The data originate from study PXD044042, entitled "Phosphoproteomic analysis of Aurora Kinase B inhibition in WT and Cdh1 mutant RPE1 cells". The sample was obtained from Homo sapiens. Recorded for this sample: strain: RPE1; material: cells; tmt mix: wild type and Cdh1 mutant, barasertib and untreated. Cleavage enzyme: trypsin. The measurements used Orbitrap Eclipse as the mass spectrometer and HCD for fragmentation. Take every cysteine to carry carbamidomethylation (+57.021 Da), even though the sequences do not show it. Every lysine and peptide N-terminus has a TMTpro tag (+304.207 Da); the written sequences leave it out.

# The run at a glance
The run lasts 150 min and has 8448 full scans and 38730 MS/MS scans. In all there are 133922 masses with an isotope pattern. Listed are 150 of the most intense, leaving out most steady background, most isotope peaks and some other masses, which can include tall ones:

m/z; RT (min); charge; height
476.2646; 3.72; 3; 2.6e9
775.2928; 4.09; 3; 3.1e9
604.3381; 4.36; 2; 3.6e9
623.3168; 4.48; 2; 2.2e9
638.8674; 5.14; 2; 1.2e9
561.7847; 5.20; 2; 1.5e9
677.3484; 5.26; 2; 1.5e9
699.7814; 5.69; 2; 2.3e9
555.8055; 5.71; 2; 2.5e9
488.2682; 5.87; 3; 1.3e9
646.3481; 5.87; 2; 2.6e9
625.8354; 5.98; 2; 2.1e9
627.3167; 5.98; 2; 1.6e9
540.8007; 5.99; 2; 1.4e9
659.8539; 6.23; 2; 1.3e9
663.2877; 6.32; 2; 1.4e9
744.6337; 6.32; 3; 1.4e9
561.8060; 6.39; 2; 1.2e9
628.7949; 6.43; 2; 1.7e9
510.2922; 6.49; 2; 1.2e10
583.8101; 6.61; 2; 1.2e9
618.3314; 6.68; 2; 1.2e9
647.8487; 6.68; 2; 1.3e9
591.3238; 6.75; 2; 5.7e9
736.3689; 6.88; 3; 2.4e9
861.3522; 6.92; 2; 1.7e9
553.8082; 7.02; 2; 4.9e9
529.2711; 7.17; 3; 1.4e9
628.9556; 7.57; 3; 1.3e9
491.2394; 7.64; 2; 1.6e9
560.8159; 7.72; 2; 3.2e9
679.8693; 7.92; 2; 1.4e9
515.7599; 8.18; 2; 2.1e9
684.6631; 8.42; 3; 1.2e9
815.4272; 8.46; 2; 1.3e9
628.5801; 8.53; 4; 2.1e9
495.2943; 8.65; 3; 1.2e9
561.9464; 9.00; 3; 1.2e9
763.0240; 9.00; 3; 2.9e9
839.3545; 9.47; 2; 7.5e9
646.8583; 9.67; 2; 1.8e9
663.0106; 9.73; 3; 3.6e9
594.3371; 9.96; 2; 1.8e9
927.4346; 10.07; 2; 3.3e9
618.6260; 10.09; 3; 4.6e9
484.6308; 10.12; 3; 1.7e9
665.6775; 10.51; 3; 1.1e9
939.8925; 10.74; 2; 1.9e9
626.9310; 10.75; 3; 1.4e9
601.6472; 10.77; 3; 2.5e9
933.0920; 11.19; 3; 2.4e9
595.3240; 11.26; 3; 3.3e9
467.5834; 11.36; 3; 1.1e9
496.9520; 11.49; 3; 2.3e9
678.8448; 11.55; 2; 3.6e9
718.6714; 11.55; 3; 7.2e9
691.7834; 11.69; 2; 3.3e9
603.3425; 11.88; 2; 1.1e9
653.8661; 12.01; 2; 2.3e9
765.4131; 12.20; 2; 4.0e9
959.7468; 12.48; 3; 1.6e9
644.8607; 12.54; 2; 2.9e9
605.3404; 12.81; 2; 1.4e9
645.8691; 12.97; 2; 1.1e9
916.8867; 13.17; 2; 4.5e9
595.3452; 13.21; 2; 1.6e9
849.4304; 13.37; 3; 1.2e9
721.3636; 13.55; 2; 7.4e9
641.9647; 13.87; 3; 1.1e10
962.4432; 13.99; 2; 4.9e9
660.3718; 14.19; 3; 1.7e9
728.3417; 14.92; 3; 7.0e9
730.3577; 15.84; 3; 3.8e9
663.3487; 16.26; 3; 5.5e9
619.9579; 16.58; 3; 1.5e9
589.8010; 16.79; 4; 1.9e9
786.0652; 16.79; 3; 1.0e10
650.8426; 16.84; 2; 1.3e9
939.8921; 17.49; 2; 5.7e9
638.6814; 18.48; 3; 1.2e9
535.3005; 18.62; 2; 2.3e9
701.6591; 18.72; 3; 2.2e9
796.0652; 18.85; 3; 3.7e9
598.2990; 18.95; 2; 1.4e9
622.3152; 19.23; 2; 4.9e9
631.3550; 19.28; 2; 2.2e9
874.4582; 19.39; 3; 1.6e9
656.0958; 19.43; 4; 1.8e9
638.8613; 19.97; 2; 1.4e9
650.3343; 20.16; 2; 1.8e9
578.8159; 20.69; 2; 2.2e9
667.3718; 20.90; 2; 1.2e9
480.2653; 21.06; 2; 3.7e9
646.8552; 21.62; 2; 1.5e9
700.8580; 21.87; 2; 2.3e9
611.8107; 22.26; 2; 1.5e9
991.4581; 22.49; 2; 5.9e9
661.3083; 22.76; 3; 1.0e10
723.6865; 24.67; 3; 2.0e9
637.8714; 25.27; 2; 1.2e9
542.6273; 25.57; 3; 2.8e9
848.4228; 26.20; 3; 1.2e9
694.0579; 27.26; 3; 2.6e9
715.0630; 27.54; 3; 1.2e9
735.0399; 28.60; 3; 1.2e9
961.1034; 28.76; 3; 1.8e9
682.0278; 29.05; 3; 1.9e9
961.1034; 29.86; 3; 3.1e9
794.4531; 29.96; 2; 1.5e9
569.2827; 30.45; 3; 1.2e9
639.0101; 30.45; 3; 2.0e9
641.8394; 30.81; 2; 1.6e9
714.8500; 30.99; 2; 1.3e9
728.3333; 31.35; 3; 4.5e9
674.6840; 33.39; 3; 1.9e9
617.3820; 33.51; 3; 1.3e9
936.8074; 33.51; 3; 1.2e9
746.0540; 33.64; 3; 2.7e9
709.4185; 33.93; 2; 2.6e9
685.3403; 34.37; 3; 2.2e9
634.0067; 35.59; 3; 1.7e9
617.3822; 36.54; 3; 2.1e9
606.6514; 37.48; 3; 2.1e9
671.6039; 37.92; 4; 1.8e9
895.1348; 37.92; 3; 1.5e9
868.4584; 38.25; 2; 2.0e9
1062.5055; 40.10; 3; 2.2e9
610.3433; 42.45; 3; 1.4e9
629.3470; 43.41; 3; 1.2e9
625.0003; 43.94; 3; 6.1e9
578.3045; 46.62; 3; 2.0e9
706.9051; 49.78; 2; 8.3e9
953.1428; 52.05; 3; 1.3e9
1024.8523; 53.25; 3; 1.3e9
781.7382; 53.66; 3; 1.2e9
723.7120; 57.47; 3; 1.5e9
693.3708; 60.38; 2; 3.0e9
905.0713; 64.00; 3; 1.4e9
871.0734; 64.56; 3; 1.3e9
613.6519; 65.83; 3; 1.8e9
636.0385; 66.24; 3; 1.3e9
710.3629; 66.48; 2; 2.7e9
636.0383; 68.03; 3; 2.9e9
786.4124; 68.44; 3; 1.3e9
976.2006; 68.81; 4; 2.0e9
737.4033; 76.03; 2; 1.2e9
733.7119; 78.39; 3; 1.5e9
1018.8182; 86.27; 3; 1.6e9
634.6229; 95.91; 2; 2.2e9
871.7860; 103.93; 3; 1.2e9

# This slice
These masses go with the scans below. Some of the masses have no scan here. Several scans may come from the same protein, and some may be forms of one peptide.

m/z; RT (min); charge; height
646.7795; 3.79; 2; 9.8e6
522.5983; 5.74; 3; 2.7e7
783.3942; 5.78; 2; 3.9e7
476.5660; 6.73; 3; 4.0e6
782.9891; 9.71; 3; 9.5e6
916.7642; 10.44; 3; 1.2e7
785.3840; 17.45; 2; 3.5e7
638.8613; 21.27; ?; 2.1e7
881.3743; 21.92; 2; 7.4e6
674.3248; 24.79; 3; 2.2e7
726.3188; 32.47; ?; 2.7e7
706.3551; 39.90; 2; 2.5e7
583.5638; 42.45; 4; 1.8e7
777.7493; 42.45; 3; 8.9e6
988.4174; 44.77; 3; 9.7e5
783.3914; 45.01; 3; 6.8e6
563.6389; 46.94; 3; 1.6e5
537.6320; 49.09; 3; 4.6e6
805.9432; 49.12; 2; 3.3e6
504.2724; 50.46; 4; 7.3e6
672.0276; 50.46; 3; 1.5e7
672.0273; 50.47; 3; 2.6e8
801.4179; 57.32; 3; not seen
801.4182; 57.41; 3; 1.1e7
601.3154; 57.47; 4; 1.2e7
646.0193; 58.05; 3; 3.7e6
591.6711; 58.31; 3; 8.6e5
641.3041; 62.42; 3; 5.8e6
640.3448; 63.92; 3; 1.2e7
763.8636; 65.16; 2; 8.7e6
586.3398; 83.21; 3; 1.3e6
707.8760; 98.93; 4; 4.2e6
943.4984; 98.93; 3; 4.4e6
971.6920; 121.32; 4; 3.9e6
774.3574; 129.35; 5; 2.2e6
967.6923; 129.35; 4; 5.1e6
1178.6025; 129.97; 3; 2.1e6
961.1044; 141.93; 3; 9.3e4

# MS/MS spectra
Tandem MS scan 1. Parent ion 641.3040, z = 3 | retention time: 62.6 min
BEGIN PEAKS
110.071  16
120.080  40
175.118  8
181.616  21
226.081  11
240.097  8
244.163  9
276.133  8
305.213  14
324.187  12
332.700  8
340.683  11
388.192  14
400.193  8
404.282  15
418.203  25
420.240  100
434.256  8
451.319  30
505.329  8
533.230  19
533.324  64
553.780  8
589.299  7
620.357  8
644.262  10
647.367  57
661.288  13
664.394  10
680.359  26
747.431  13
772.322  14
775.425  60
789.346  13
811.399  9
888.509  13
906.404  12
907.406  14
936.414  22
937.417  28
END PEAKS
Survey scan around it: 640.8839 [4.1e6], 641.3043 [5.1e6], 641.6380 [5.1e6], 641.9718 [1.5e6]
Proposed sequence: DLNQLFQQDS[Phospho]SSR [35%] or DLNQLFQQDSS[Phospho]SR [35%] or DLNQLFQQDSSS[Phospho]R [30%]
Positional isomers that this scan does not fully resolve.
Source protein: ELKS/Rab6-interacting/CAST family member 1 (ERC1, Q8IUD2)
Peak annotations for the leading candidate: [(120.080, "immonium F"), (175.118, "y1"), (276.133, "int(FQ)"), (305.213, "tag ion"), (418.203, "y4-H3PO4"), (420.240, "b1"), (505.329, "a2"), (533.230, "y5-H3PO4"), (533.324, "b2"), (647.367, "b3"), (661.288, "y6-H3PO4"), (747.431, "a4"), (775.425, "b4"), (789.346, "y7-H3PO4"), (888.509, "b5"), (936.414, "y8-H3PO4")]

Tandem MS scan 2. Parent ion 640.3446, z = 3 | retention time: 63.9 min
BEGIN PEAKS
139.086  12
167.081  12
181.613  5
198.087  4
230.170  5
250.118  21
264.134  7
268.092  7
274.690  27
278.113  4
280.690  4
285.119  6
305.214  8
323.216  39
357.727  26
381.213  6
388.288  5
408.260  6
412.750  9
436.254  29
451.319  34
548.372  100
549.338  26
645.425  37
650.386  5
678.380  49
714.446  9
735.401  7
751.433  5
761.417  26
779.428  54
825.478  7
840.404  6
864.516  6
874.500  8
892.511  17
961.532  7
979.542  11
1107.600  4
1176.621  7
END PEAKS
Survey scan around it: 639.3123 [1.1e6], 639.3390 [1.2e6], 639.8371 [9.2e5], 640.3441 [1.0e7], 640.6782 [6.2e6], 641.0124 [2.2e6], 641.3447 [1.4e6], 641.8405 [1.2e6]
Proposed sequence: MLETLSQS[Phospho]PPK [99%]
Source protein: Poly(rC)-binding protein 2 (PCBP2, Q15366)
Peak annotations: [(274.690, "y2^2"), (305.214, "tag ion"), (323.216, "y3^2"), (357.727, "y4-H3PO4^2"), (408.260, "a1"), (436.254, "b1"), (451.319, "y1"), (548.372, "y2"), (549.338, "b2"), (645.425, "y3"), (650.386, "a3"), (678.380, "b3"), (714.446, "y4-H3PO4"), (751.433, "a4"), (761.417, "b4-H2O"), (779.428, "b4"), (864.516, "a5"), (874.500, "b5-H2O"), (892.511, "b5"), (961.532, "b6-H2O"), (979.542, "b6"), (1107.600, "b7"), (1176.621, "b8-H3PO4")]

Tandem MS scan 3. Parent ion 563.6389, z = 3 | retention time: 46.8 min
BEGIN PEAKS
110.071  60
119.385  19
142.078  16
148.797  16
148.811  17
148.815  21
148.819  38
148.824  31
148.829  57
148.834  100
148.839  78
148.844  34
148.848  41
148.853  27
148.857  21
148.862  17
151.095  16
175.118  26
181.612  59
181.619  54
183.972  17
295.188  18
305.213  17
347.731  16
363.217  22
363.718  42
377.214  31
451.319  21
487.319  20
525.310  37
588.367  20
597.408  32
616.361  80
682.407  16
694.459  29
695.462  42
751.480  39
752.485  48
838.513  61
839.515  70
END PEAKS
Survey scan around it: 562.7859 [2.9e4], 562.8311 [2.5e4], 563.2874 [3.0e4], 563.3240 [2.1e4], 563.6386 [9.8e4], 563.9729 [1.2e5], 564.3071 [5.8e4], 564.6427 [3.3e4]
Proposed sequence: LS[Phospho]EHSGPPIVIR [99%]
Source protein: Uncharacterized protein C15orf39 (C15orf39, Q6ZRI6)
Peak annotations: [(110.071, "immonium H"), (175.118, "y1"), (305.213, "tag ion"), (347.731, "y6^2"), (377.214, "b4-H3PO4^2"), (487.319, "b2-H3PO4"), (597.408, "y5"), (616.361, "b3-H3PO4"), (694.459, "y6"), (751.480, "y7"), (838.513, "y8")]

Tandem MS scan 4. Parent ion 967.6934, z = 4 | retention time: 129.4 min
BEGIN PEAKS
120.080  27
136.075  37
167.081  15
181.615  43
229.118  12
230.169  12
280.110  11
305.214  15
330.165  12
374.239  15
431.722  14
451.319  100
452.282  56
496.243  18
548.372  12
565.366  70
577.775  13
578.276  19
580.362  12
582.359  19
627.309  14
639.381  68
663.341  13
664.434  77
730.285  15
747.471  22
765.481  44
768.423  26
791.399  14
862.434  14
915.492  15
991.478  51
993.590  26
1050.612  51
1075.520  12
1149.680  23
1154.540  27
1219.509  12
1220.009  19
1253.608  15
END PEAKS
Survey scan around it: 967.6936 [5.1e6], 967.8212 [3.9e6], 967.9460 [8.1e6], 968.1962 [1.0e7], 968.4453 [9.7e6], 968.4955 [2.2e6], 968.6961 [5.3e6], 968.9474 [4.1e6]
Proposed sequence: FIVTLDGVPS[Phospho]PPGYMSDQEEDMCFEGMK [80%] or FIVTLDGVPSPPGYMS[Phospho]DQEEDMCFEGMK [10%]
Positional isomers that this scan does not fully resolve.
Source protein: Zinc finger CCCH domain-containing protein 14 (ZC3H14, Q6PJT7)
Peak annotations for the leading candidate: [(120.080, "immonium F"), (136.075, "immonium Y"), (229.118, "int(LD)"), (305.214, "tag ion"), (330.165, "int(TLD)"), (451.319, "y1"), (452.282, "b1"), (565.366, "b2"), (582.359, "y2"), (639.381, "y3"), (664.434, "b3"), (747.471, "b4-H2O"), (765.481, "b4"), (768.423, "y4"), (915.492, "y5"), (993.590, "b6"), (1050.612, "b7"), (1075.520, "y6"), (1149.680, "b8"), (1219.509, "y18-NH3^2"), (1220.009, "y18-NH3^2 isotope")]

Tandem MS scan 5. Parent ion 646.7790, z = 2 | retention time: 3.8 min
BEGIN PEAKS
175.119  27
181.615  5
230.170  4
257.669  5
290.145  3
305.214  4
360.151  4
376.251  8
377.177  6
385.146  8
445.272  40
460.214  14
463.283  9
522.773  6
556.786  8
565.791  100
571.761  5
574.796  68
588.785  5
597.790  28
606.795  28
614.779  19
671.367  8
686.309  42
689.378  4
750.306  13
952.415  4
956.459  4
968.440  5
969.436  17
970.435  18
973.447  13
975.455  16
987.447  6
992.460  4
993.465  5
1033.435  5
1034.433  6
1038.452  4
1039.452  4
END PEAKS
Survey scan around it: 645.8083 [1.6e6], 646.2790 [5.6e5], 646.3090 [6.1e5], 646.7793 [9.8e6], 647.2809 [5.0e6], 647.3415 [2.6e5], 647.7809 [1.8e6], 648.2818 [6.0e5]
Proposed sequence: AS[Phospho]PEM[Oxidation]SDR [99%]
Source protein: ELKS/Rab6-interacting/CAST family member 1 (ERC1, Q8IUD2)
Peak annotations: [(175.119, "y1"), (290.145, "y2"), (305.214, "tag ion"), (360.151, "y3-NH3"), (376.251, "b1"), (377.177, "y3"), (445.272, "b2-H3PO4"), (460.214, "y4-CH4SO"), (597.790, "precursor-H3PO4^2"), (614.779, "precursor-CH4SO^2"), (671.367, "b4-H3PO4"), (686.309, "y6-CH4SO"), (750.306, "y6")]

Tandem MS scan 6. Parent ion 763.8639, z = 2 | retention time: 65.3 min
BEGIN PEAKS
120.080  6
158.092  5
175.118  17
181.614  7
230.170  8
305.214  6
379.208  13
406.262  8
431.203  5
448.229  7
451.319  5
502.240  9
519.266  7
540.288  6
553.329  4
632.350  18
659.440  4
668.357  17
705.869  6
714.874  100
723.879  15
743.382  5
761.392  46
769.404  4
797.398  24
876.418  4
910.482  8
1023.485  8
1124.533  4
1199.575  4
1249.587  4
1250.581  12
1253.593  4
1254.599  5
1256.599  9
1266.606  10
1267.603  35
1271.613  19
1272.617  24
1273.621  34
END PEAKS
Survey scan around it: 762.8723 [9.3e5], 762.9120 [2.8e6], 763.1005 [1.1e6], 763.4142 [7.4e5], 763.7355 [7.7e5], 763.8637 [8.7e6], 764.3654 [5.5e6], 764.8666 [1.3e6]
Proposed sequence: TFDEIAS[Phospho]GFR [99%]
Source protein: Solute carrier family 2, facilitated glucose transporter member 1 (SLC2A1, P11166)
Peak annotations: [(120.080, "immonium F"), (158.092, "y1-NH3"), (175.118, "y1"), (305.214, "tag ion"), (379.208, "y3"), (406.262, "b1"), (448.229, "y4-H3PO4"), (519.266, "y5-H3PO4"), (553.329, "b2"), (632.350, "y6-H3PO4"), (668.357, "b3"), (714.874, "precursor-H3PO4^2"), (761.392, "y7-H3PO4"), (769.404, "a4"), (797.398, "b4"), (876.418, "y8-H3PO4"), (910.482, "b5"), (1023.485, "y9-H3PO4")]

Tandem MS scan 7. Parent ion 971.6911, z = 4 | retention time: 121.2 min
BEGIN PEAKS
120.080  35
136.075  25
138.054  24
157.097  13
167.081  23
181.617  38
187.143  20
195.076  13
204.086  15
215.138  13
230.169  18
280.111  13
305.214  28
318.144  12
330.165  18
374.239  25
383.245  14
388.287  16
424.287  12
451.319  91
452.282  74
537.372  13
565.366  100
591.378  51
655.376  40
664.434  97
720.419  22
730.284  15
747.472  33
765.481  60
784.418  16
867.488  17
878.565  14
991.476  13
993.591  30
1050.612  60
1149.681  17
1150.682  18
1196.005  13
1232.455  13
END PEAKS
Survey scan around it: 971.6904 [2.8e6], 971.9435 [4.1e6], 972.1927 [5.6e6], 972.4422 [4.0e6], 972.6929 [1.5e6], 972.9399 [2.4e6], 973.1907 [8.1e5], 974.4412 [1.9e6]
Proposed sequence: FIVTLDGVPS[Phospho]PPGYMSDQEEDMCFEGM[Oxidation]K [75%] or FIVTLDGVPSPPGYMS[Phospho]DQEEDMCFEGM[Oxidation]K [10%]
Positional isomers that this scan does not fully resolve.
Source protein: Zinc finger CCCH domain-containing protein 14 (ZC3H14, Q6PJT7)
Peak annotations for the leading candidate: [(120.080, "immonium F"), (136.075, "immonium Y"), (157.097, "int(GV)"), (187.143, "int(TL-CO)"), (215.138, "int(TL)"), (305.214, "tag ion"), (318.144, "int(PGY)"), (330.165, "int(TLD)"), (424.287, "a1"), (451.319, "y1"), (452.282, "b1"), (537.372, "a2"), (565.366, "b2"), (591.378, "y3-CH4SO"), (655.376, "y3"), (664.434, "b3"), (720.419, "y4-CH4SO"), (747.472, "b4-H2O"), (765.481, "b4"), (784.418, "y4"), (867.488, "y5-CH4SO"), (878.565, "b5"), (993.591, "b6"), (1050.612, "b7"), (1149.681, "b8"), (1150.682, "b8 isotope")]

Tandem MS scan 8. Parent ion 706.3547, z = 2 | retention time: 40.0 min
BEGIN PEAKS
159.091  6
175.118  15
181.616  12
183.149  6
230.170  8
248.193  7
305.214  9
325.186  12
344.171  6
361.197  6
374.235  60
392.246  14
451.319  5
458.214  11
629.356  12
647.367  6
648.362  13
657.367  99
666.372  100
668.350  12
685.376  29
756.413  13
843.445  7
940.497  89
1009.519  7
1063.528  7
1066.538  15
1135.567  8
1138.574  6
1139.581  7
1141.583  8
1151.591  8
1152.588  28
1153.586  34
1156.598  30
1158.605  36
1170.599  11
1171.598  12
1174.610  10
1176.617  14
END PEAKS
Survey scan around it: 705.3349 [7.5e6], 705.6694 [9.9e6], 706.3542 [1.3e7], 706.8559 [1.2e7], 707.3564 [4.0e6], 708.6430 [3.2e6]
Proposed sequence: S[Phospho]PSAPINWR [99%]
Source protein: Mitogen-activated protein kinase kinase kinase 3 (MAP3K3, Q99759)
Peak annotations: [(159.091, "immonium W"), (175.118, "y1"), (305.214, "tag ion"), (325.186, "int(PIN)"), (344.171, "y2-NH3"), (361.197, "y2"), (458.214, "y3-NH3"), (629.356, "b4-H3PO4"), (657.367, "precursor-H3PO4^2"), (668.350, "y5-NH3"), (685.376, "y5"), (756.413, "y6"), (843.445, "y7"), (940.497, "y8")]

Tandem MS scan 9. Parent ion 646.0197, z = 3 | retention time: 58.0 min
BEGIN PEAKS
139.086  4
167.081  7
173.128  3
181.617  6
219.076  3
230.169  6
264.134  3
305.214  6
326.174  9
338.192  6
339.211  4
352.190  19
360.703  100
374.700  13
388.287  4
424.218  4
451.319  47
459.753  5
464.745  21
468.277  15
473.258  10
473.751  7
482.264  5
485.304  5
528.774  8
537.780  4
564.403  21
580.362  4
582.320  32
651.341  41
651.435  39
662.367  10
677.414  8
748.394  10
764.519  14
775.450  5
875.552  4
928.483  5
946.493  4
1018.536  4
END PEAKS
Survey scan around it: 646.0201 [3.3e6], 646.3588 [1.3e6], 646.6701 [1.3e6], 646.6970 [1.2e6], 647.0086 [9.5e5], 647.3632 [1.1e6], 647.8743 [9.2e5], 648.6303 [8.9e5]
Proposed sequence: YNS[Phospho]PPTQLSLK [99%]
Source protein: DENN domain-containing protein 2B (DENND2B, P78524)
Peak annotations: [(305.214, "tag ion"), (424.218, "int(PPTQ)"), (451.319, "y1"), (468.277, "b1"), (564.403, "y2"), (582.320, "b2"), (651.341, "b3-H3PO4"), (651.435, "y3"), (748.394, "b4-H3PO4"), (764.519, "y4"), (875.552, "y5-NH3"), (946.493, "b6-H3PO4")]

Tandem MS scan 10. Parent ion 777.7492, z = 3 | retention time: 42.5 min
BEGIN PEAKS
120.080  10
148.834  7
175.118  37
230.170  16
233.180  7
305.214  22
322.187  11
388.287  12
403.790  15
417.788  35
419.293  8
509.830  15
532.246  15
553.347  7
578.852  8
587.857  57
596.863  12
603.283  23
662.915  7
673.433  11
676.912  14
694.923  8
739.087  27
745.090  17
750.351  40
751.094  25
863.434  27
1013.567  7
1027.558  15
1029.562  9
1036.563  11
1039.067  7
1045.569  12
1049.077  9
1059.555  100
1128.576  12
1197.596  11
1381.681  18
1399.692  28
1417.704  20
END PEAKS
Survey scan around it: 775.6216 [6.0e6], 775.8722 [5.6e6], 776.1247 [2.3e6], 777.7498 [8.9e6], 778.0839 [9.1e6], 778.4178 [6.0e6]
Proposed sequence: PKPSSS[Phospho]PVIFAGGQDR [98%]
Source protein: Poly(rC)-binding protein 2 (PCBP2, Q15366)
Peak annotations: [(120.080, "immonium F"), (175.118, "y1"), (305.214, "tag ion"), (417.788, "b2^2"), (509.830, "b4^2"), (532.246, "y5"), (553.347, "b5^2"), (587.857, "b6-H3PO4^2"), (603.283, "y6"), (745.090, "precursor-H3PO4^3"), (750.351, "y7"), (863.434, "y8"), (1059.555, "y10"), (1128.576, "y11-H3PO4"), (1399.692, "y14-H3PO4")]

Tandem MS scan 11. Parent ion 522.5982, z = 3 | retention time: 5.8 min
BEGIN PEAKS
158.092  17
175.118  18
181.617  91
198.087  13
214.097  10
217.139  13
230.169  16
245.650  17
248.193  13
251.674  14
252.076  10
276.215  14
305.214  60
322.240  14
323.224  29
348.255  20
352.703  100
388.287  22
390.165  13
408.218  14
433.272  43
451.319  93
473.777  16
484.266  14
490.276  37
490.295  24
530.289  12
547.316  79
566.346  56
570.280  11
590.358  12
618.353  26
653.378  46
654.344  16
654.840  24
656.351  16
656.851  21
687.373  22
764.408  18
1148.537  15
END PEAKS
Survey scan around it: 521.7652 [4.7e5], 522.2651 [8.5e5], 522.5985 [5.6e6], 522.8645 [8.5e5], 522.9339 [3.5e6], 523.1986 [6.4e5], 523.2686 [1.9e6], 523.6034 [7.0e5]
Proposed sequence: QGGAS[Phospho]QSDK [99%]
Source protein: Solute carrier family 2, facilitated glucose transporter member 1 (SLC2A1, P11166)
Peak annotations: [(305.214, "tag ion"), (433.272, "b1"), (451.319, "y1"), (490.295, "b2"), (530.289, "b3-NH3"), (547.316, "b3"), (566.346, "y2"), (590.358, "a4"), (618.353, "b4"), (653.378, "y3"), (687.373, "b5-H3PO4"), (764.408, "y4-NH3")]

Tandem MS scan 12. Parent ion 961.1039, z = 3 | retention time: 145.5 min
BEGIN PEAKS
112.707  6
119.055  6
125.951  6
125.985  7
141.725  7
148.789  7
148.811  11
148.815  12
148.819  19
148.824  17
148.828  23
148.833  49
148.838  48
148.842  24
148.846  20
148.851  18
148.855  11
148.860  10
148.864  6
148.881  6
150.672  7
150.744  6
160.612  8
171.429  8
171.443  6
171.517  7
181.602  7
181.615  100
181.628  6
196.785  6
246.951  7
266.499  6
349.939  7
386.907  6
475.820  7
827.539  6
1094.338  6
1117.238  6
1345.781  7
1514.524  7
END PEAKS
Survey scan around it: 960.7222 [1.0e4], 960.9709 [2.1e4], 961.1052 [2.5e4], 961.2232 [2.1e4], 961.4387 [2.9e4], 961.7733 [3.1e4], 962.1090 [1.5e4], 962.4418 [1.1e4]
Proposed sequence: none found

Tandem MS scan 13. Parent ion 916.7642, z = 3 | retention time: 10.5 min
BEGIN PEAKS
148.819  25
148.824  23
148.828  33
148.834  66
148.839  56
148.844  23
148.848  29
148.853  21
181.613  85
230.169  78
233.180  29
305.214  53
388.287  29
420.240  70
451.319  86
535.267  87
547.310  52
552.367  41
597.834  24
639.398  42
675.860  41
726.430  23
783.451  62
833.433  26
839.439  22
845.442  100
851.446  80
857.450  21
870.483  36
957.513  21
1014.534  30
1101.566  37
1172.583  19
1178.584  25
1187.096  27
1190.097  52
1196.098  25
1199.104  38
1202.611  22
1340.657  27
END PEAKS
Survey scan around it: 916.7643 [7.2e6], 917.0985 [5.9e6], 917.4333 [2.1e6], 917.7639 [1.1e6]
Proposed sequence: DDKGS[Phospho]TS[Phospho]STSGSSGSSTK [50%] or DDKGS[Phospho]TSS[Phospho]TSGSSGSSTK [40%]
Positional isomers that this scan does not fully resolve.
Source protein: SAFB-like transcription modulator (SLTM, Q9NWH9)
Peak annotations for the leading candidate: [(305.214, "tag ion"), (420.240, "b1"), (451.319, "y1"), (535.267, "b2"), (547.310, "b5-H3PO4^2"), (552.367, "y2"), (597.834, "b6-H3PO4^2"), (639.398, "y3"), (726.430, "y4"), (783.451, "y5"), (870.483, "y6"), (957.513, "y7"), (1014.534, "y8"), (1101.566, "y9"), (1202.611, "y10")]

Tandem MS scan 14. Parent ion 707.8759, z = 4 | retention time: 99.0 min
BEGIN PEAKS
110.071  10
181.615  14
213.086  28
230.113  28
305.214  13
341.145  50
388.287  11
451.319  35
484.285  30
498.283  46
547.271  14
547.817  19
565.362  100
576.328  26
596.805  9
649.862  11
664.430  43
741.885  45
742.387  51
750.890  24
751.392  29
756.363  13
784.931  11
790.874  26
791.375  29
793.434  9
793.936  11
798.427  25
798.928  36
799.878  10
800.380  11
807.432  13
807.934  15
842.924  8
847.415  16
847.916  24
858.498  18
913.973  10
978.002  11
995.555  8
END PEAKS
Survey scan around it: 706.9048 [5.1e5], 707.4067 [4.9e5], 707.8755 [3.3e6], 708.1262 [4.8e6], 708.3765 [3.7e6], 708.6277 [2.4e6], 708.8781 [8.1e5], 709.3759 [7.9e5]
Proposed sequence: NLS[Phospho]LSGHVGFDSLPDQLVNK [65%] or NLSLS[Phospho]GHVGFDSLPDQLVNK [35%]
Positional isomers that this scan does not fully resolve.
Source protein: Septin-11 (SEPTIN11, Q9NVA2)
Peak annotations for the leading candidate: [(110.071, "immonium H"), (213.086, "int(PD)"), (305.214, "tag ion"), (341.145, "int(PDQ)"), (451.319, "y1"), (498.283, "b7-H3PO4^2"), (547.271, "b7^2"), (547.817, "b8-H3PO4^2"), (565.362, "y2"), (576.328, "b9-H3PO4^2"), (596.805, "b8^2"), (649.862, "b10-H3PO4^2"), (664.430, "y3"), (750.890, "b12-H3PO4^2"), (751.392, "b12-H3PO4^2 isotope"), (756.363, "b11^2"), (790.874, "b12-H2O^2"), (791.375, "b12-H2O^2 isotope"), (799.878, "b12^2"), (800.380, "b12^2 isotope"), (807.432, "b13-H3PO4^2"), (807.934, "b13-H3PO4^2 isotope"), (847.415, "b13-H2O^2"), (847.916, "b13-H2O^2 isotope"), (858.498, "b6-H3PO4"), (995.555, "b7-H3PO4")]

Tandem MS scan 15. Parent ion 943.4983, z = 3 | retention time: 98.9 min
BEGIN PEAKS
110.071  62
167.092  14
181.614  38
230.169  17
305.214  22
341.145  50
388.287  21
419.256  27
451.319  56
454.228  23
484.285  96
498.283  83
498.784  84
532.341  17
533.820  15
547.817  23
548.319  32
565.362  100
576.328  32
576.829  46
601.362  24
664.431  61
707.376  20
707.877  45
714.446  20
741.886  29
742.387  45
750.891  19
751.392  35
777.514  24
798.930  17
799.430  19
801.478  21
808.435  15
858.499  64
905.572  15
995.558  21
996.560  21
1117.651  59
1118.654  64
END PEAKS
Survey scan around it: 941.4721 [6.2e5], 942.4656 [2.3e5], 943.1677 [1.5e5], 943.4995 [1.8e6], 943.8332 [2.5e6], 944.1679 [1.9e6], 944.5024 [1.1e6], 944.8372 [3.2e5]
Proposed sequence: NLS[Phospho]LSGHVGFDSLPDQLVNK [85%] or NLSLS[Phospho]GHVGFDSLPDQLVNK [15%]
Positional isomers that this scan does not fully resolve.
Source protein: Septin-11 (SEPTIN11, Q9NVA2)
Peak annotations for the leading candidate: [(110.071, "immonium H"), (305.214, "tag ion"), (341.145, "int(PDQ)"), (419.256, "b1"), (451.319, "y1"), (454.228, "int(LPDQ)"), (498.283, "b7-H3PO4^2"), (498.784, "b7-H3PO4^2 isotope"), (532.341, "b2"), (547.817, "b8-H3PO4^2"), (565.362, "y2"), (576.328, "b9-H3PO4^2"), (601.362, "b3-H3PO4"), (664.431, "y3"), (707.376, "b11-H3PO4^2"), (714.446, "b4-H3PO4"), (750.891, "b12-H3PO4^2"), (777.514, "y4"), (801.478, "b5-H3PO4"), (858.499, "b6-H3PO4"), (905.572, "y5"), (995.558, "b7-H3PO4"), (996.560, "b7-H3PO4 isotope"), (1117.651, "y7"), (1118.654, "y7 isotope")]

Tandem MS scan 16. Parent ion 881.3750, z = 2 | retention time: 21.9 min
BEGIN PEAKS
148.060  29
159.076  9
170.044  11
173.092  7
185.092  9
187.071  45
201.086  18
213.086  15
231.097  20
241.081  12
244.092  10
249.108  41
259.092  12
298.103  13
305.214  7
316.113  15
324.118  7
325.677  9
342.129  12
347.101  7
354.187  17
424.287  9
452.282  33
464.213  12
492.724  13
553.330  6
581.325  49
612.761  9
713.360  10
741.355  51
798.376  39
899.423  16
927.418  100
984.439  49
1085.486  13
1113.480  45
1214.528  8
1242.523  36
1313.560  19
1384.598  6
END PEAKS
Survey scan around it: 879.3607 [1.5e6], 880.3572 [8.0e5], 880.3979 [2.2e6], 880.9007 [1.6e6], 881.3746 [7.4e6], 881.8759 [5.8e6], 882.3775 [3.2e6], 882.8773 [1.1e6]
Proposed sequence: FECGEGEEAAETE [99%]
Source protein: Elongation factor Ts, mitochondrial (TSFM, P43897)
Peak annotations: [(148.060, "y1"), (159.076, "int(GE-CO)"), (173.092, "int(EA-CO)"), (187.071, "int(GE)"), (201.086, "int(EA)"), (231.097, "y2-H2O"), (241.081, "int(EE-H2O)"), (244.092, "int(GEG)"), (249.108, "y2"), (259.092, "int(EE)"), (298.103, "int(EGE-H2O)"), (305.214, "tag ion"), (316.113, "int(EGE)"), (347.101, "int(ECG)"), (424.287, "a1"), (452.282, "b1"), (553.330, "a2"), (581.325, "b2"), (713.360, "a3"), (741.355, "b3"), (798.376, "b4"), (899.423, "a5"), (927.418, "b5"), (984.439, "b6"), (1085.486, "a7"), (1113.480, "b7"), (1214.528, "a8"), (1242.523, "b8"), (1313.560, "b9"), (1384.598, "b10")]

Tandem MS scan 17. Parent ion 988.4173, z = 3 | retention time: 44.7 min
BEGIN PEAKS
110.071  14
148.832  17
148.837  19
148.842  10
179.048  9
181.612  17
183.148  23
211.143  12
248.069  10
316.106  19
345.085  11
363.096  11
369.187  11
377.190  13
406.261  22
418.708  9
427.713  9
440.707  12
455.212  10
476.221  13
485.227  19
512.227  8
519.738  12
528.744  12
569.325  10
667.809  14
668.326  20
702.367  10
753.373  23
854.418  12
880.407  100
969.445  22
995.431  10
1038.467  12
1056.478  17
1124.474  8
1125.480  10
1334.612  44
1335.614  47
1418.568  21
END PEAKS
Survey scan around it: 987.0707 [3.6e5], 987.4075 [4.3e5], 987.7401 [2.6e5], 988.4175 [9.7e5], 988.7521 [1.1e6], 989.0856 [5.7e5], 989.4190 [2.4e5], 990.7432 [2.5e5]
Proposed sequence: TYS[Phospho]DTDSCSDIPLEDPDRPVHC [85%] or TYSDT[Phospho]DSCSDIPLEDPDRPVHC [15%]
Positional isomers that this scan does not fully resolve.
Source protein: Pleckstrin homology domain-containing family A member 3 (PLEKHA3, Q9HB20)
Peak annotations for the leading candidate: [(110.071, "immonium H"), (179.048, "y1"), (183.148, "int(IP-CO)"), (211.143, "int(IP)"), (248.069, "int(SC)"), (316.106, "y2"), (345.085, "int(DSC-H2O)"), (363.096, "int(DSC)"), (369.187, "int(PDR)"), (406.261, "b1"), (440.707, "y7^2"), (455.212, "int(PLED)"), (512.227, "y4"), (569.325, "b2"), (667.809, "y11^2"), (668.326, "y5"), (702.367, "int(PDRPVH)"), (753.373, "b4-H3PO4"), (854.418, "b5-H3PO4"), (880.407, "y7"), (969.445, "b6-H3PO4"), (995.431, "y8"), (1056.478, "b7-H3PO4"), (1124.474, "y9"), (1125.480, "y9 isotope"), (1334.612, "y11"), (1335.614, "y11 isotope"), (1418.568, "b10-H3PO4")]

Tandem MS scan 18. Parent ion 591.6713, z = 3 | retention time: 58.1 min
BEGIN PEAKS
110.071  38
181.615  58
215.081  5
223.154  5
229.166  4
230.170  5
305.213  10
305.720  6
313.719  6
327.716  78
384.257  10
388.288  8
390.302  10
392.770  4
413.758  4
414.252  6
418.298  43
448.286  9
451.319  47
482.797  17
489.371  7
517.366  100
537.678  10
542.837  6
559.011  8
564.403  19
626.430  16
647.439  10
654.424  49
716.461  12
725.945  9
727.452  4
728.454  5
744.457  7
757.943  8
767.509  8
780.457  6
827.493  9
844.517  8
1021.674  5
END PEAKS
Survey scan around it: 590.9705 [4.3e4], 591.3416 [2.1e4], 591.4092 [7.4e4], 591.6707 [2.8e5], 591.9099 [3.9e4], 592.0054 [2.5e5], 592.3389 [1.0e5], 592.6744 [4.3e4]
Proposed sequence: LVHIQS[Phospho]M[Oxidation]LK [99%]
Source protein: DENN domain-containing protein 2B (DENND2B, P78524)
Peak annotations: [(110.071, "immonium H"), (305.213, "tag ion"), (327.716, "b3^2"), (384.257, "b4^2"), (390.302, "a1"), (418.298, "b1"), (448.286, "b5^2"), (451.319, "y1"), (482.797, "b6-H3PO4^2"), (489.371, "a2"), (517.366, "b2"), (559.011, "precursor-H3PO4^3"), (564.403, "y2"), (626.430, "a3"), (647.439, "y3-CH4SO"), (654.424, "b3"), (767.509, "b4"), (780.457, "y4-H3PO4")]

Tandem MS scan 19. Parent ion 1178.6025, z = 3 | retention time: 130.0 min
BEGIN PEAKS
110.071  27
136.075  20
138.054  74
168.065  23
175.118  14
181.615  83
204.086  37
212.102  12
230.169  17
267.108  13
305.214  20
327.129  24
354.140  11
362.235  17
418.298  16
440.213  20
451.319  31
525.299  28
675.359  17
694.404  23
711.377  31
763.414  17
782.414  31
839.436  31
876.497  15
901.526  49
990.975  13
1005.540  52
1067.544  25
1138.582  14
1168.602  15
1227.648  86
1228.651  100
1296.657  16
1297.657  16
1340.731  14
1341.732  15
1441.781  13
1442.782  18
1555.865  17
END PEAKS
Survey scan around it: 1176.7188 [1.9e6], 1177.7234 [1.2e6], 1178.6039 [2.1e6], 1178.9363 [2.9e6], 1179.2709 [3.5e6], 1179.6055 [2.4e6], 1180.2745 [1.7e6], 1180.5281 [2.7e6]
Proposed sequence: GYWAGLDASAQTTSHELTIPNDLIGCIIGR [90%]
Source protein: a variant or close relative of Poly(rC)-binding protein 2 (PCBP2, Q15366)
Peak annotations: [(110.071, "immonium H"), (136.075, "immonium Y"), (175.118, "y1"), (305.214, "tag ion"), (327.129, "int(PND)"), (354.140, "int(SHE)"), (362.235, "b1"), (440.213, "int(IPND)"), (525.299, "b2"), (675.359, "y6"), (711.377, "b3"), (782.414, "b4"), (839.436, "b5"), (901.526, "y8"), (1067.544, "b7"), (1138.582, "b8"), (1227.648, "y11"), (1228.651, "y11 isotope"), (1296.657, "b10"), (1297.657, "b10 isotope"), (1340.731, "y12"), (1341.732, "y12 isotope"), (1441.781, "y13"), (1442.782, "y13 isotope")]

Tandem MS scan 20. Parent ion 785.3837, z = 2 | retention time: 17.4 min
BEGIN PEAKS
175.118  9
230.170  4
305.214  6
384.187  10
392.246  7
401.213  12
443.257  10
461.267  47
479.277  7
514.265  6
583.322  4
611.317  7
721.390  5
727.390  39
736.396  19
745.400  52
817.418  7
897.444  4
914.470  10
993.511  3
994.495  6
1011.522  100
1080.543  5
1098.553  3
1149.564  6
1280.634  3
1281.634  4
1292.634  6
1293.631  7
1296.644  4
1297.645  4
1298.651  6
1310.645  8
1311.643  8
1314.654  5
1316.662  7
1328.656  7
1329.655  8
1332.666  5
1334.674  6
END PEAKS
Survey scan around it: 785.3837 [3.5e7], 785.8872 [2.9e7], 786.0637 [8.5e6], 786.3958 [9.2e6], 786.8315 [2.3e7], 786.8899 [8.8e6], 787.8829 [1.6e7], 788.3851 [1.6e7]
Proposed sequence: SS[Phospho]PPPGYVPER [98%]
Source protein: Mitogen-activated protein kinase kinase kinase 3 (MAP3K3, Q99759)
Peak annotations: [(175.118, "y1"), (305.214, "tag ion"), (384.187, "y3-NH3"), (392.246, "b1"), (401.213, "y3"), (461.267, "b2-H3PO4"), (514.265, "int(PPGYV)"), (611.317, "int(PPPGYV)"), (736.396, "precursor-H3PO4^2"), (817.418, "y7"), (897.444, "y8-NH3"), (914.470, "y8"), (993.511, "y9-H2O"), (994.495, "y9-NH3"), (1011.522, "y9"), (1080.543, "y10-H3PO4")]

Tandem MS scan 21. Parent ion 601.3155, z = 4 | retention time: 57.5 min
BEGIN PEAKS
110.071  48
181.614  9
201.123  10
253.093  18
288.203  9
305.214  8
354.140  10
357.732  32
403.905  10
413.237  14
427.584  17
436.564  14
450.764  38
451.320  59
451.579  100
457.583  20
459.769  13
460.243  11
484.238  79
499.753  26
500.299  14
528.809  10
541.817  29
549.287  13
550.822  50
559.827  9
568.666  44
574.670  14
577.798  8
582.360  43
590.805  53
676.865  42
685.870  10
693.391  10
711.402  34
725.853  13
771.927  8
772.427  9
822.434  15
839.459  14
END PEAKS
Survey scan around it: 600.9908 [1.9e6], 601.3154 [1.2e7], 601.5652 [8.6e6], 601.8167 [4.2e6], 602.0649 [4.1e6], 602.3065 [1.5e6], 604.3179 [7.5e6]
Proposed sequence: LRGT[Phospho]ADVTHDLQEMK [99%]
Source protein: Solute carrier family 2, facilitated glucose transporter member 1 (SLC2A1, P11166)
Peak annotations: [(110.071, "immonium H"), (201.123, "int(VT)"), (253.093, "int(HD)"), (305.214, "tag ion"), (354.140, "int(THD)"), (357.732, "b4-H3PO4^2"), (450.764, "b6-H3PO4^2"), (451.320, "y1"), (484.238, "b10^3"), (499.753, "b6^2"), (500.299, "b7-H3PO4^2"), (549.287, "b7^2"), (550.822, "b8-H3PO4^2"), (582.360, "y2"), (590.805, "b8-H2O^2"), (676.865, "b10-H3PO4^2"), (693.391, "y3-H2O"), (711.402, "y3"), (725.853, "b10^2"), (822.434, "y4-NH3"), (839.459, "y4")]

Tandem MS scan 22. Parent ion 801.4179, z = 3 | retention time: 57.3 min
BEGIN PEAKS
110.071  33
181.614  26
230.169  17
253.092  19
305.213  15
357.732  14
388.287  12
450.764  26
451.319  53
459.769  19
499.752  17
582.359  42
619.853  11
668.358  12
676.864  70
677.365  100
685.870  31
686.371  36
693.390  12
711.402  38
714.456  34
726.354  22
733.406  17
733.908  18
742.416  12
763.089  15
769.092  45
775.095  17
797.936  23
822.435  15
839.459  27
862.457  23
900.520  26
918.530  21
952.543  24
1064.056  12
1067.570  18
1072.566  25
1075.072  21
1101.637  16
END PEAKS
Same neutral mass as scan 21, in a different charge state and at about the same time. The peaks in common include that scan's b6^2, y1, y2, y3 and y4.
Proposed sequence: LRGT[Phospho]ADVTHDLQEMK [98%]
Source protein: Solute carrier family 2, facilitated glucose transporter member 1 (SLC2A1, P11166)
Peak annotations: [(110.071, "immonium H"), (253.092, "int(HD)"), (305.213, "tag ion"), (357.732, "b4-H3PO4^2"), (450.764, "b6-H3PO4^2"), (451.319, "y1"), (499.752, "b6^2"), (582.359, "y2"), (676.864, "b10-H3PO4^2"), (677.365, "b10-H3PO4^2 isotope"), (693.390, "y3-H2O"), (711.402, "y3"), (714.456, "b4-H3PO4"), (733.406, "b11-H3PO4^2"), (733.908, "b11-H3PO4^2 isotope"), (822.435, "y4-NH3"), (839.459, "y4"), (900.520, "b6-H3PO4"), (952.543, "y5"), (1067.570, "y6")]

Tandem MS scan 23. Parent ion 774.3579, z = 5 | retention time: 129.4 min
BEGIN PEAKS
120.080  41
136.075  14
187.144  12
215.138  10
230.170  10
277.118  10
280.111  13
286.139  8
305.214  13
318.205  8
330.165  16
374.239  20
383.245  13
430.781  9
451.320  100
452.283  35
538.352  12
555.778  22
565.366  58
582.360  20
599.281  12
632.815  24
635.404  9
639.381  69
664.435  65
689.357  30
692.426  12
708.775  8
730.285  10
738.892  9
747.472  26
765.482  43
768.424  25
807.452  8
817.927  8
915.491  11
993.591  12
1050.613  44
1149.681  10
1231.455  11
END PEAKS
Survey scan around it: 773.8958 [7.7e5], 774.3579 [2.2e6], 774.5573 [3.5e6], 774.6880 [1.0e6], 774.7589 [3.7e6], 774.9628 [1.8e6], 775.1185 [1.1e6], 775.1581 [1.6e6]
Proposed sequence: FIVTLDGVPS[Phospho]PPGYMSDQEEDMCFEGMK [75%] or FIVTLDGVPSPPGYMS[Phospho]DQEEDMCFEGMK [10%]
Positional isomers that this scan does not fully resolve.
Source protein: Zinc finger CCCH domain-containing protein 14 (ZC3H14, Q6PJT7)
Peak annotations for the leading candidate: [(120.080, "immonium F"), (136.075, "immonium Y"), (187.144, "int(TL-CO)"), (215.138, "int(TL)"), (277.118, "int(FE)"), (286.139, "int(LDG)"), (305.214, "tag ion"), (330.165, "int(TLD)"), (451.320, "y1"), (452.283, "b1"), (565.366, "b2"), (582.360, "y2"), (639.381, "y3"), (664.435, "b3"), (747.472, "b4-H2O"), (765.482, "b4"), (768.424, "y4"), (915.491, "y5"), (993.591, "b6"), (1050.613, "b7"), (1149.681, "b8")]

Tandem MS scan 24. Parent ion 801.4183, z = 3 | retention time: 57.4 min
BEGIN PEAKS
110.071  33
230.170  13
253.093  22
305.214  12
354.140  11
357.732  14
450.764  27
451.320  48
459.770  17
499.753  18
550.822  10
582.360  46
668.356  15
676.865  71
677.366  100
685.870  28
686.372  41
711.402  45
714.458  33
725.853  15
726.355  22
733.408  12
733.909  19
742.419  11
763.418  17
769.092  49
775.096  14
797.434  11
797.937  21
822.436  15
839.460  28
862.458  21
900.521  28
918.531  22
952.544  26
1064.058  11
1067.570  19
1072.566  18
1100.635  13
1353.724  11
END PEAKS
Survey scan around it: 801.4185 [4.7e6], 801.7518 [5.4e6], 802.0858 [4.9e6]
Same neutral mass as scan 21, in a different charge state and at about the same time. The peaks in common include scan 21's b6^2, b10^2, y1, y2, y3 and y4.
Proposed sequence: LRGT[Phospho]ADVTHDLQEMK [98%]
Source protein: Solute carrier family 2, facilitated glucose transporter member 1 (SLC2A1, P11166)
Peak annotations: [(110.071, "immonium H"), (253.093, "int(HD)"), (305.214, "tag ion"), (354.140, "int(THD)"), (357.732, "b4-H3PO4^2"), (450.764, "b6-H3PO4^2"), (451.320, "y1"), (499.753, "b6^2"), (550.822, "b8-H3PO4^2"), (582.360, "y2"), (676.865, "b10-H3PO4^2"), (677.366, "b10-H3PO4^2 isotope"), (711.402, "y3"), (714.458, "b4-H3PO4"), (725.853, "b10^2"), (726.355, "b10^2 isotope"), (733.408, "b11-H3PO4^2"), (733.909, "b11-H3PO4^2 isotope"), (797.434, "b12-H3PO4^2"), (822.436, "y4-NH3"), (839.460, "y4"), (900.521, "b6-H3PO4"), (952.544, "y5"), (1067.570, "y6"), (1100.635, "b8-H3PO4")]

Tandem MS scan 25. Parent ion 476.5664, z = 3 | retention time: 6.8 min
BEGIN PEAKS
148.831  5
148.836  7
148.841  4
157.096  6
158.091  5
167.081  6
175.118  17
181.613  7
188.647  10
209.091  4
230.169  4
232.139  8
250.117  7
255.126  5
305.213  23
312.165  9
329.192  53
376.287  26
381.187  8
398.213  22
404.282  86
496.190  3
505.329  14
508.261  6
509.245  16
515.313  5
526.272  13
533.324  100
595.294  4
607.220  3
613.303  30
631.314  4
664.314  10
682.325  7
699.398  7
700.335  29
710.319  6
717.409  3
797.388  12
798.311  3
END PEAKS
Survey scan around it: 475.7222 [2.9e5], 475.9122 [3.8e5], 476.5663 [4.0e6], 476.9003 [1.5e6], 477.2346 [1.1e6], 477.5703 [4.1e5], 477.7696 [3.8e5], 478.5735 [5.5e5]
Proposed sequence: VEPSSQS[Phospho]PGR [99%]
Source protein: ELKS/Rab6-interacting/CAST family member 1 (ERC1, Q8IUD2)
Peak annotations: [(158.091, "y1-NH3"), (175.118, "y1"), (232.139, "y2"), (305.213, "tag ion"), (312.165, "y3-NH3"), (329.192, "y3"), (376.287, "a1"), (398.213, "y4-H3PO4"), (404.282, "b1"), (496.190, "y4"), (505.329, "a2"), (515.313, "b2-H2O"), (526.272, "y5-H3PO4"), (533.324, "b2"), (607.220, "y5-NH3"), (613.303, "y6-H3PO4"), (699.398, "b4-H2O"), (700.335, "y7-H3PO4"), (717.409, "b4"), (797.388, "y8-H3PO4"), (798.311, "y7")]

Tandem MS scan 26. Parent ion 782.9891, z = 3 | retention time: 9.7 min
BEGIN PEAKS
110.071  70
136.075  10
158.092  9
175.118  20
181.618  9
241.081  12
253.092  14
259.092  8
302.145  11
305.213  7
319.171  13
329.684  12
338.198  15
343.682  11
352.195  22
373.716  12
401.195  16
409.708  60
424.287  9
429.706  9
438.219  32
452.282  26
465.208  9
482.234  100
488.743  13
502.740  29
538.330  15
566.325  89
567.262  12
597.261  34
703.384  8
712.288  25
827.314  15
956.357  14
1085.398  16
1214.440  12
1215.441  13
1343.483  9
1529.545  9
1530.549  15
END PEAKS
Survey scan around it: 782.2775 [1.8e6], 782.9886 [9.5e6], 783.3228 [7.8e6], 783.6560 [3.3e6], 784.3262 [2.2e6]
Proposed sequence: FNHDGEEEEEDDDYGSR [99%]
Source protein: Zinc finger CCCH domain-containing protein 14 (ZC3H14, Q6PJT7)
Peak annotations: [(110.071, "immonium H"), (136.075, "immonium Y"), (158.092, "y1-NH3"), (175.118, "y1"), (241.081, "int(EE-H2O)"), (253.092, "int(HD)"), (259.092, "int(EE)"), (302.145, "y3-NH3"), (305.213, "tag ion"), (319.171, "y3"), (343.682, "b3-NH3^2"), (352.195, "b3^2"), (401.195, "b4-NH3^2"), (409.708, "b4^2"), (424.287, "a1"), (429.706, "b5-NH3^2"), (438.219, "b5^2"), (452.282, "b1"), (465.208, "y4-NH3"), (482.234, "y4"), (502.740, "b6^2"), (538.330, "a2"), (566.325, "b2"), (567.262, "b7^2"), (597.261, "y5"), (703.384, "b3"), (712.288, "y6"), (827.314, "y7"), (956.357, "y8"), (1085.398, "y9"), (1214.440, "y10"), (1215.441, "y10 isotope"), (1343.483, "y11"), (1529.545, "y13"), (1530.549, "y13 isotope")]

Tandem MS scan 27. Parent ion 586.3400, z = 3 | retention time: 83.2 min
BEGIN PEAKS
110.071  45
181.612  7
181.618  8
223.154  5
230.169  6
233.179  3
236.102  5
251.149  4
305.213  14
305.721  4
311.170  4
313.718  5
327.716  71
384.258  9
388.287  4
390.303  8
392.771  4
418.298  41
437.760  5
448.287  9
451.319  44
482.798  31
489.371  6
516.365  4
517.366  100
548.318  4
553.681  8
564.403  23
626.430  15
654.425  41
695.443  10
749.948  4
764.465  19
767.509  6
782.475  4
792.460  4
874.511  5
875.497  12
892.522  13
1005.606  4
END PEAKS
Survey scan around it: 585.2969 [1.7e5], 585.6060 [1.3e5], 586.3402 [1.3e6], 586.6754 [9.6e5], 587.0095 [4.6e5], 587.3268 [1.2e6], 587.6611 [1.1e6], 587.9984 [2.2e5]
Compared with scan 18, this peptide measures about 15.99 Da lighter. Recurring here: scan 18's b2, b3, b3^2, b4, b4^2, b5^2, y1 and y2.
Proposed sequence: LVHIQS[Phospho]MLK [99%]
Source protein: DENN domain-containing protein 2B (DENND2B, P78524)
Peak annotations: [(110.071, "immonium H"), (223.154, "int(HI-CO)"), (251.149, "int(HI)"), (305.213, "tag ion"), (327.716, "b3^2"), (384.258, "b4^2"), (390.303, "a1"), (418.298, "b1"), (448.287, "b5^2"), (451.319, "y1"), (482.798, "b6-H3PO4^2"), (489.371, "a2"), (517.366, "b2"), (548.318, "b7-H3PO4^2"), (553.681, "precursor-H3PO4^3"), (564.403, "y2"), (626.430, "a3"), (654.425, "b3"), (695.443, "y3"), (764.465, "y4-H3PO4"), (767.509, "b4"), (892.522, "y5-H3PO4"), (1005.606, "y6-H3PO4")]

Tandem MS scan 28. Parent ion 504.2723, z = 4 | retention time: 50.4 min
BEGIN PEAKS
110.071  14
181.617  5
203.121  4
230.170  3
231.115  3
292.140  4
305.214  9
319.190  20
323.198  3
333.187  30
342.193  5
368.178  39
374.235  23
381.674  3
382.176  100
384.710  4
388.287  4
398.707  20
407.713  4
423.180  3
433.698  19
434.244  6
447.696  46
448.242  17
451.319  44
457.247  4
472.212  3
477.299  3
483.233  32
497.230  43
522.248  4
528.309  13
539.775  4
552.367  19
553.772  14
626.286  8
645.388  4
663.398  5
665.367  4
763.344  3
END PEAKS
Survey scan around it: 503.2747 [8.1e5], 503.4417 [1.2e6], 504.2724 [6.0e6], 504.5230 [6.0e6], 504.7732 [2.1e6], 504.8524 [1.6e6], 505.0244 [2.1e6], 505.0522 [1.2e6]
Proposed sequence: S[Phospho]PGHMVILDQTK [99%]
Source protein: SAFB-like transcription modulator (SLTM, Q9NWH9)
Peak annotations: [(110.071, "immonium H"), (203.121, "int(MV-CO)"), (231.115, "int(MV)"), (292.140, "int(PGH)"), (305.214, "tag ion"), (333.187, "b4-H3PO4^2"), (382.176, "b4^2"), (398.707, "b5-H3PO4^2"), (423.180, "int(PGHM)"), (447.696, "b5^2"), (448.242, "b6-H3PO4^2"), (451.319, "y1"), (472.212, "b1"), (497.230, "b6^2"), (522.248, "int(PGHMV)"), (528.309, "b3-H3PO4"), (552.367, "y2"), (553.772, "b7^2"), (626.286, "b3"), (663.398, "y3-NH3"), (665.367, "b4-H3PO4"), (763.344, "b4")]

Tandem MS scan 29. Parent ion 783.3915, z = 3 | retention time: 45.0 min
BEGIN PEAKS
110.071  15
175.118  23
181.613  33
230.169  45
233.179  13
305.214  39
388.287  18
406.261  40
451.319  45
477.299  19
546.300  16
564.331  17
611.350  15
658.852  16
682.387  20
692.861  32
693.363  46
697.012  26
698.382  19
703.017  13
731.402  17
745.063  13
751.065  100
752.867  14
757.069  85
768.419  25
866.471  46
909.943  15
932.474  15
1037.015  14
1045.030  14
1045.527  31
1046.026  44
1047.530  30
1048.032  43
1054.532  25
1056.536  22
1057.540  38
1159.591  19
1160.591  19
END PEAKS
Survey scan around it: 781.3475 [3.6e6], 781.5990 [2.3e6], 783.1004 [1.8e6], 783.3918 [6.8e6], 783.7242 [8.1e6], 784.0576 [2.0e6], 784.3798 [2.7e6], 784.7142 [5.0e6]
Proposed sequence: TASFGYLDRS[Phospho]PSACK [99%]
Source protein: DENN domain-containing protein 2B (DENND2B, P78524)
Peak annotations: [(305.214, "tag ion"), (406.261, "b1"), (451.319, "y1"), (477.299, "b2"), (546.300, "y7-H3PO4^2"), (564.331, "b3"), (611.350, "y2"), (682.387, "y3"), (692.861, "b10-H3PO4^2"), (693.363, "b10-H3PO4^2 isotope"), (768.419, "b5"), (866.471, "y5"), (1159.591, "b8"), (1160.591, "b8 isotope")]

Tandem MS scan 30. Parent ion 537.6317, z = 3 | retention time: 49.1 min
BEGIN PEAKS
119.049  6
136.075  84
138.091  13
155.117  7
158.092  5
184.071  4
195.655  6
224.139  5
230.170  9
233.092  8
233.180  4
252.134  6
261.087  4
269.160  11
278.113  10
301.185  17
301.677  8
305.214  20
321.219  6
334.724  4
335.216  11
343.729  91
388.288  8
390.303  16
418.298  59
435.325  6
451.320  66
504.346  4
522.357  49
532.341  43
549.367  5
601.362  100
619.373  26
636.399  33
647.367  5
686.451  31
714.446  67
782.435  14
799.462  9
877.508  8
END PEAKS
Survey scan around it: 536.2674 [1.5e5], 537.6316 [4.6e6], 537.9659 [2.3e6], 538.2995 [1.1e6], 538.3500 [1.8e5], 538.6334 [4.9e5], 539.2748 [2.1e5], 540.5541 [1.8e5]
Proposed sequence: INS[Phospho]IYNAK [99%]
Source protein: DENN domain-containing protein 2B (DENND2B, P78524)
Peak annotations: [(136.075, "immonium Y"), (278.113, "int(YN)"), (305.214, "tag ion"), (390.303, "a1"), (418.298, "b1"), (451.320, "y1"), (504.346, "a2"), (522.357, "y2"), (532.341, "b2"), (601.362, "b3-H3PO4"), (619.373, "y3-NH3"), (636.399, "y3"), (714.446, "b4-H3PO4"), (782.435, "y4-NH3"), (799.462, "y4"), (877.508, "b5-H3PO4")]

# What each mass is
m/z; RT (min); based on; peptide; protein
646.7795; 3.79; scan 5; AS[Phospho]PEM[Oxidation]SDR; ERC1
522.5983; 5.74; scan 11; QGGAS[Phospho]QSDK; SLC2A1
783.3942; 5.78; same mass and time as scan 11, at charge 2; QGGAS[Phospho]QSDK; SLC2A1
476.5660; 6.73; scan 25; VEPSSQS[Phospho]PGR; ERC1
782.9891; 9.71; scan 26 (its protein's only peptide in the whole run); FNHDGEEEEEDDDYGSR; ZC3H14 (rests on one peptide)
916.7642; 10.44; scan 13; DDKGS[Phospho]TS[Phospho]STSGSSGSSTK (site uncertain); SLTM
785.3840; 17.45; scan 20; SS[Phospho]PPPGYVPER; MAP3K3
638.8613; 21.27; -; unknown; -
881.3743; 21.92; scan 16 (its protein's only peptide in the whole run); FECGEGEEAAETE; TSFM (rests on one peptide)
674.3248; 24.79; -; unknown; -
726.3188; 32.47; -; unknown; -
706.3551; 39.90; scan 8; S[Phospho]PSAPINWR; MAP3K3
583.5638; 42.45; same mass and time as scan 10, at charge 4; PKPSSS[Phospho]PVIFAGGQDR; PCBP2
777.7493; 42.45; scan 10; PKPSSS[Phospho]PVIFAGGQDR; PCBP2
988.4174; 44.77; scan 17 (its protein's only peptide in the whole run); TYS[Phospho]DTDSCSDIPLEDPDRPVHC (site uncertain); PLEKHA3 (rests on one peptide)
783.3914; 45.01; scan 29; TASFGYLDRS[Phospho]PSACK; DENND2B
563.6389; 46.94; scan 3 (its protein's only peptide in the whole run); LS[Phospho]EHSGPPIVIR; C15orf39 (rests on one peptide)
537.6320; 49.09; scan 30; INS[Phospho]IYNAK; DENND2B
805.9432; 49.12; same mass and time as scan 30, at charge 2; INS[Phospho]IYNAK; DENND2B
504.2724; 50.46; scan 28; S[Phospho]PGHMVILDQTK; SLTM
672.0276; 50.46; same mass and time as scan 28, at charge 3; S[Phospho]PGHMVILDQTK; SLTM
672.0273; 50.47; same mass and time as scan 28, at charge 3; S[Phospho]PGHMVILDQTK; SLTM
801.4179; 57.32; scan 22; LRGT[Phospho]ADVTHDLQEMK; SLC2A1
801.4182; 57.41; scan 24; LRGT[Phospho]ADVTHDLQEMK; SLC2A1
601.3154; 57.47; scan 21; LRGT[Phospho]ADVTHDLQEMK; SLC2A1
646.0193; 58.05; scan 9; YNS[Phospho]PPTQLSLK; DENND2B
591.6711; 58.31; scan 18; LVHIQS[Phospho]M[Oxidation]LK; DENND2B
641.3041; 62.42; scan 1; DLNQLFQQDS[Phospho]SSR (site uncertain); ERC1
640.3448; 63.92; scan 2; MLETLSQS[Phospho]PPK; PCBP2
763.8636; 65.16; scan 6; TFDEIAS[Phospho]GFR; SLC2A1
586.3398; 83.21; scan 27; LVHIQS[Phospho]MLK; DENND2B
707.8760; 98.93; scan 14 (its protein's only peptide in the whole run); NLS[Phospho]LSGHVGFDSLPDQLVNK (site uncertain); SEPTIN11 (rests on one peptide)
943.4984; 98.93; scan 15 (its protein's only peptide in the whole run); NLS[Phospho]LSGHVGFDSLPDQLVNK (site uncertain); SEPTIN11 (rests on one peptide)
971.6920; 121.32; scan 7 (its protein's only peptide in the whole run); FIVTLDGVPS[Phospho]PPGYMSDQEEDMCFEGM[Oxidation]K (site uncertain); ZC3H14 (rests on one peptide)
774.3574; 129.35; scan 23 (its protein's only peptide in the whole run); FIVTLDGVPS[Phospho]PPGYMSDQEEDMCFEGMK (site uncertain); ZC3H14 (rests on one peptide)
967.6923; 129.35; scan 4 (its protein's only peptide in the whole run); FIVTLDGVPS[Phospho]PPGYMSDQEEDMCFEGMK (site uncertain); ZC3H14 (rests on one peptide)
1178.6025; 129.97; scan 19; GYWAGLDASAQTTSHELTIPNDLIGCIIGR; a variant or close relative of PCBP2
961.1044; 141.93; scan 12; unknown; -

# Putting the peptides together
- Scans 1, 5 and 25: 3 peptides of ELKS/Rab6-interacting/CAST family member 1 (ERC1, Q8IUD2). These scans cover residues 11-20, 241-253 and 729-736 of its 1116 residues.
- Scans 2, 10 and 19: 3 peptides of Poly(rC)-binding protein 2 (PCBP2, Q15366) or of its close relatives.
- Scans 4, 7, 23 and 26: 2 peptides of Zinc finger CCCH domain-containing protein 14 (ZC3H14, Q6PJT7). These scans cover residues 308-324 and 518-545 of its 736 residues.
- Scans 6, 11, 21, 22 and 24: 3 peptides of Solute carrier family 2, facilitated glucose transporter member 1 (SLC2A1, P11166). These scans cover residues 231-245 and 459-477 of its 492 residues.
- Scans 8 and 20: 2 peptides of Mitogen-activated protein kinase kinase kinase 3 (MAP3K3, Q99759). These scans cover residues 175-185 and 355-363 of its 626 residues.
- Scans 9, 18, 27, 29 and 30: 4 peptides of DENN domain-containing protein 2B (DENND2B, P78524). These scans cover residues 96-110, 537-547, 620-627 and 668-676 of its 1137 residues.
- Scans 13 and 28: 2 peptides of SAFB-like transcription modulator (SLTM, Q9NWH9). These scans cover residues 367-384 and 553-564 of its 1034 residues.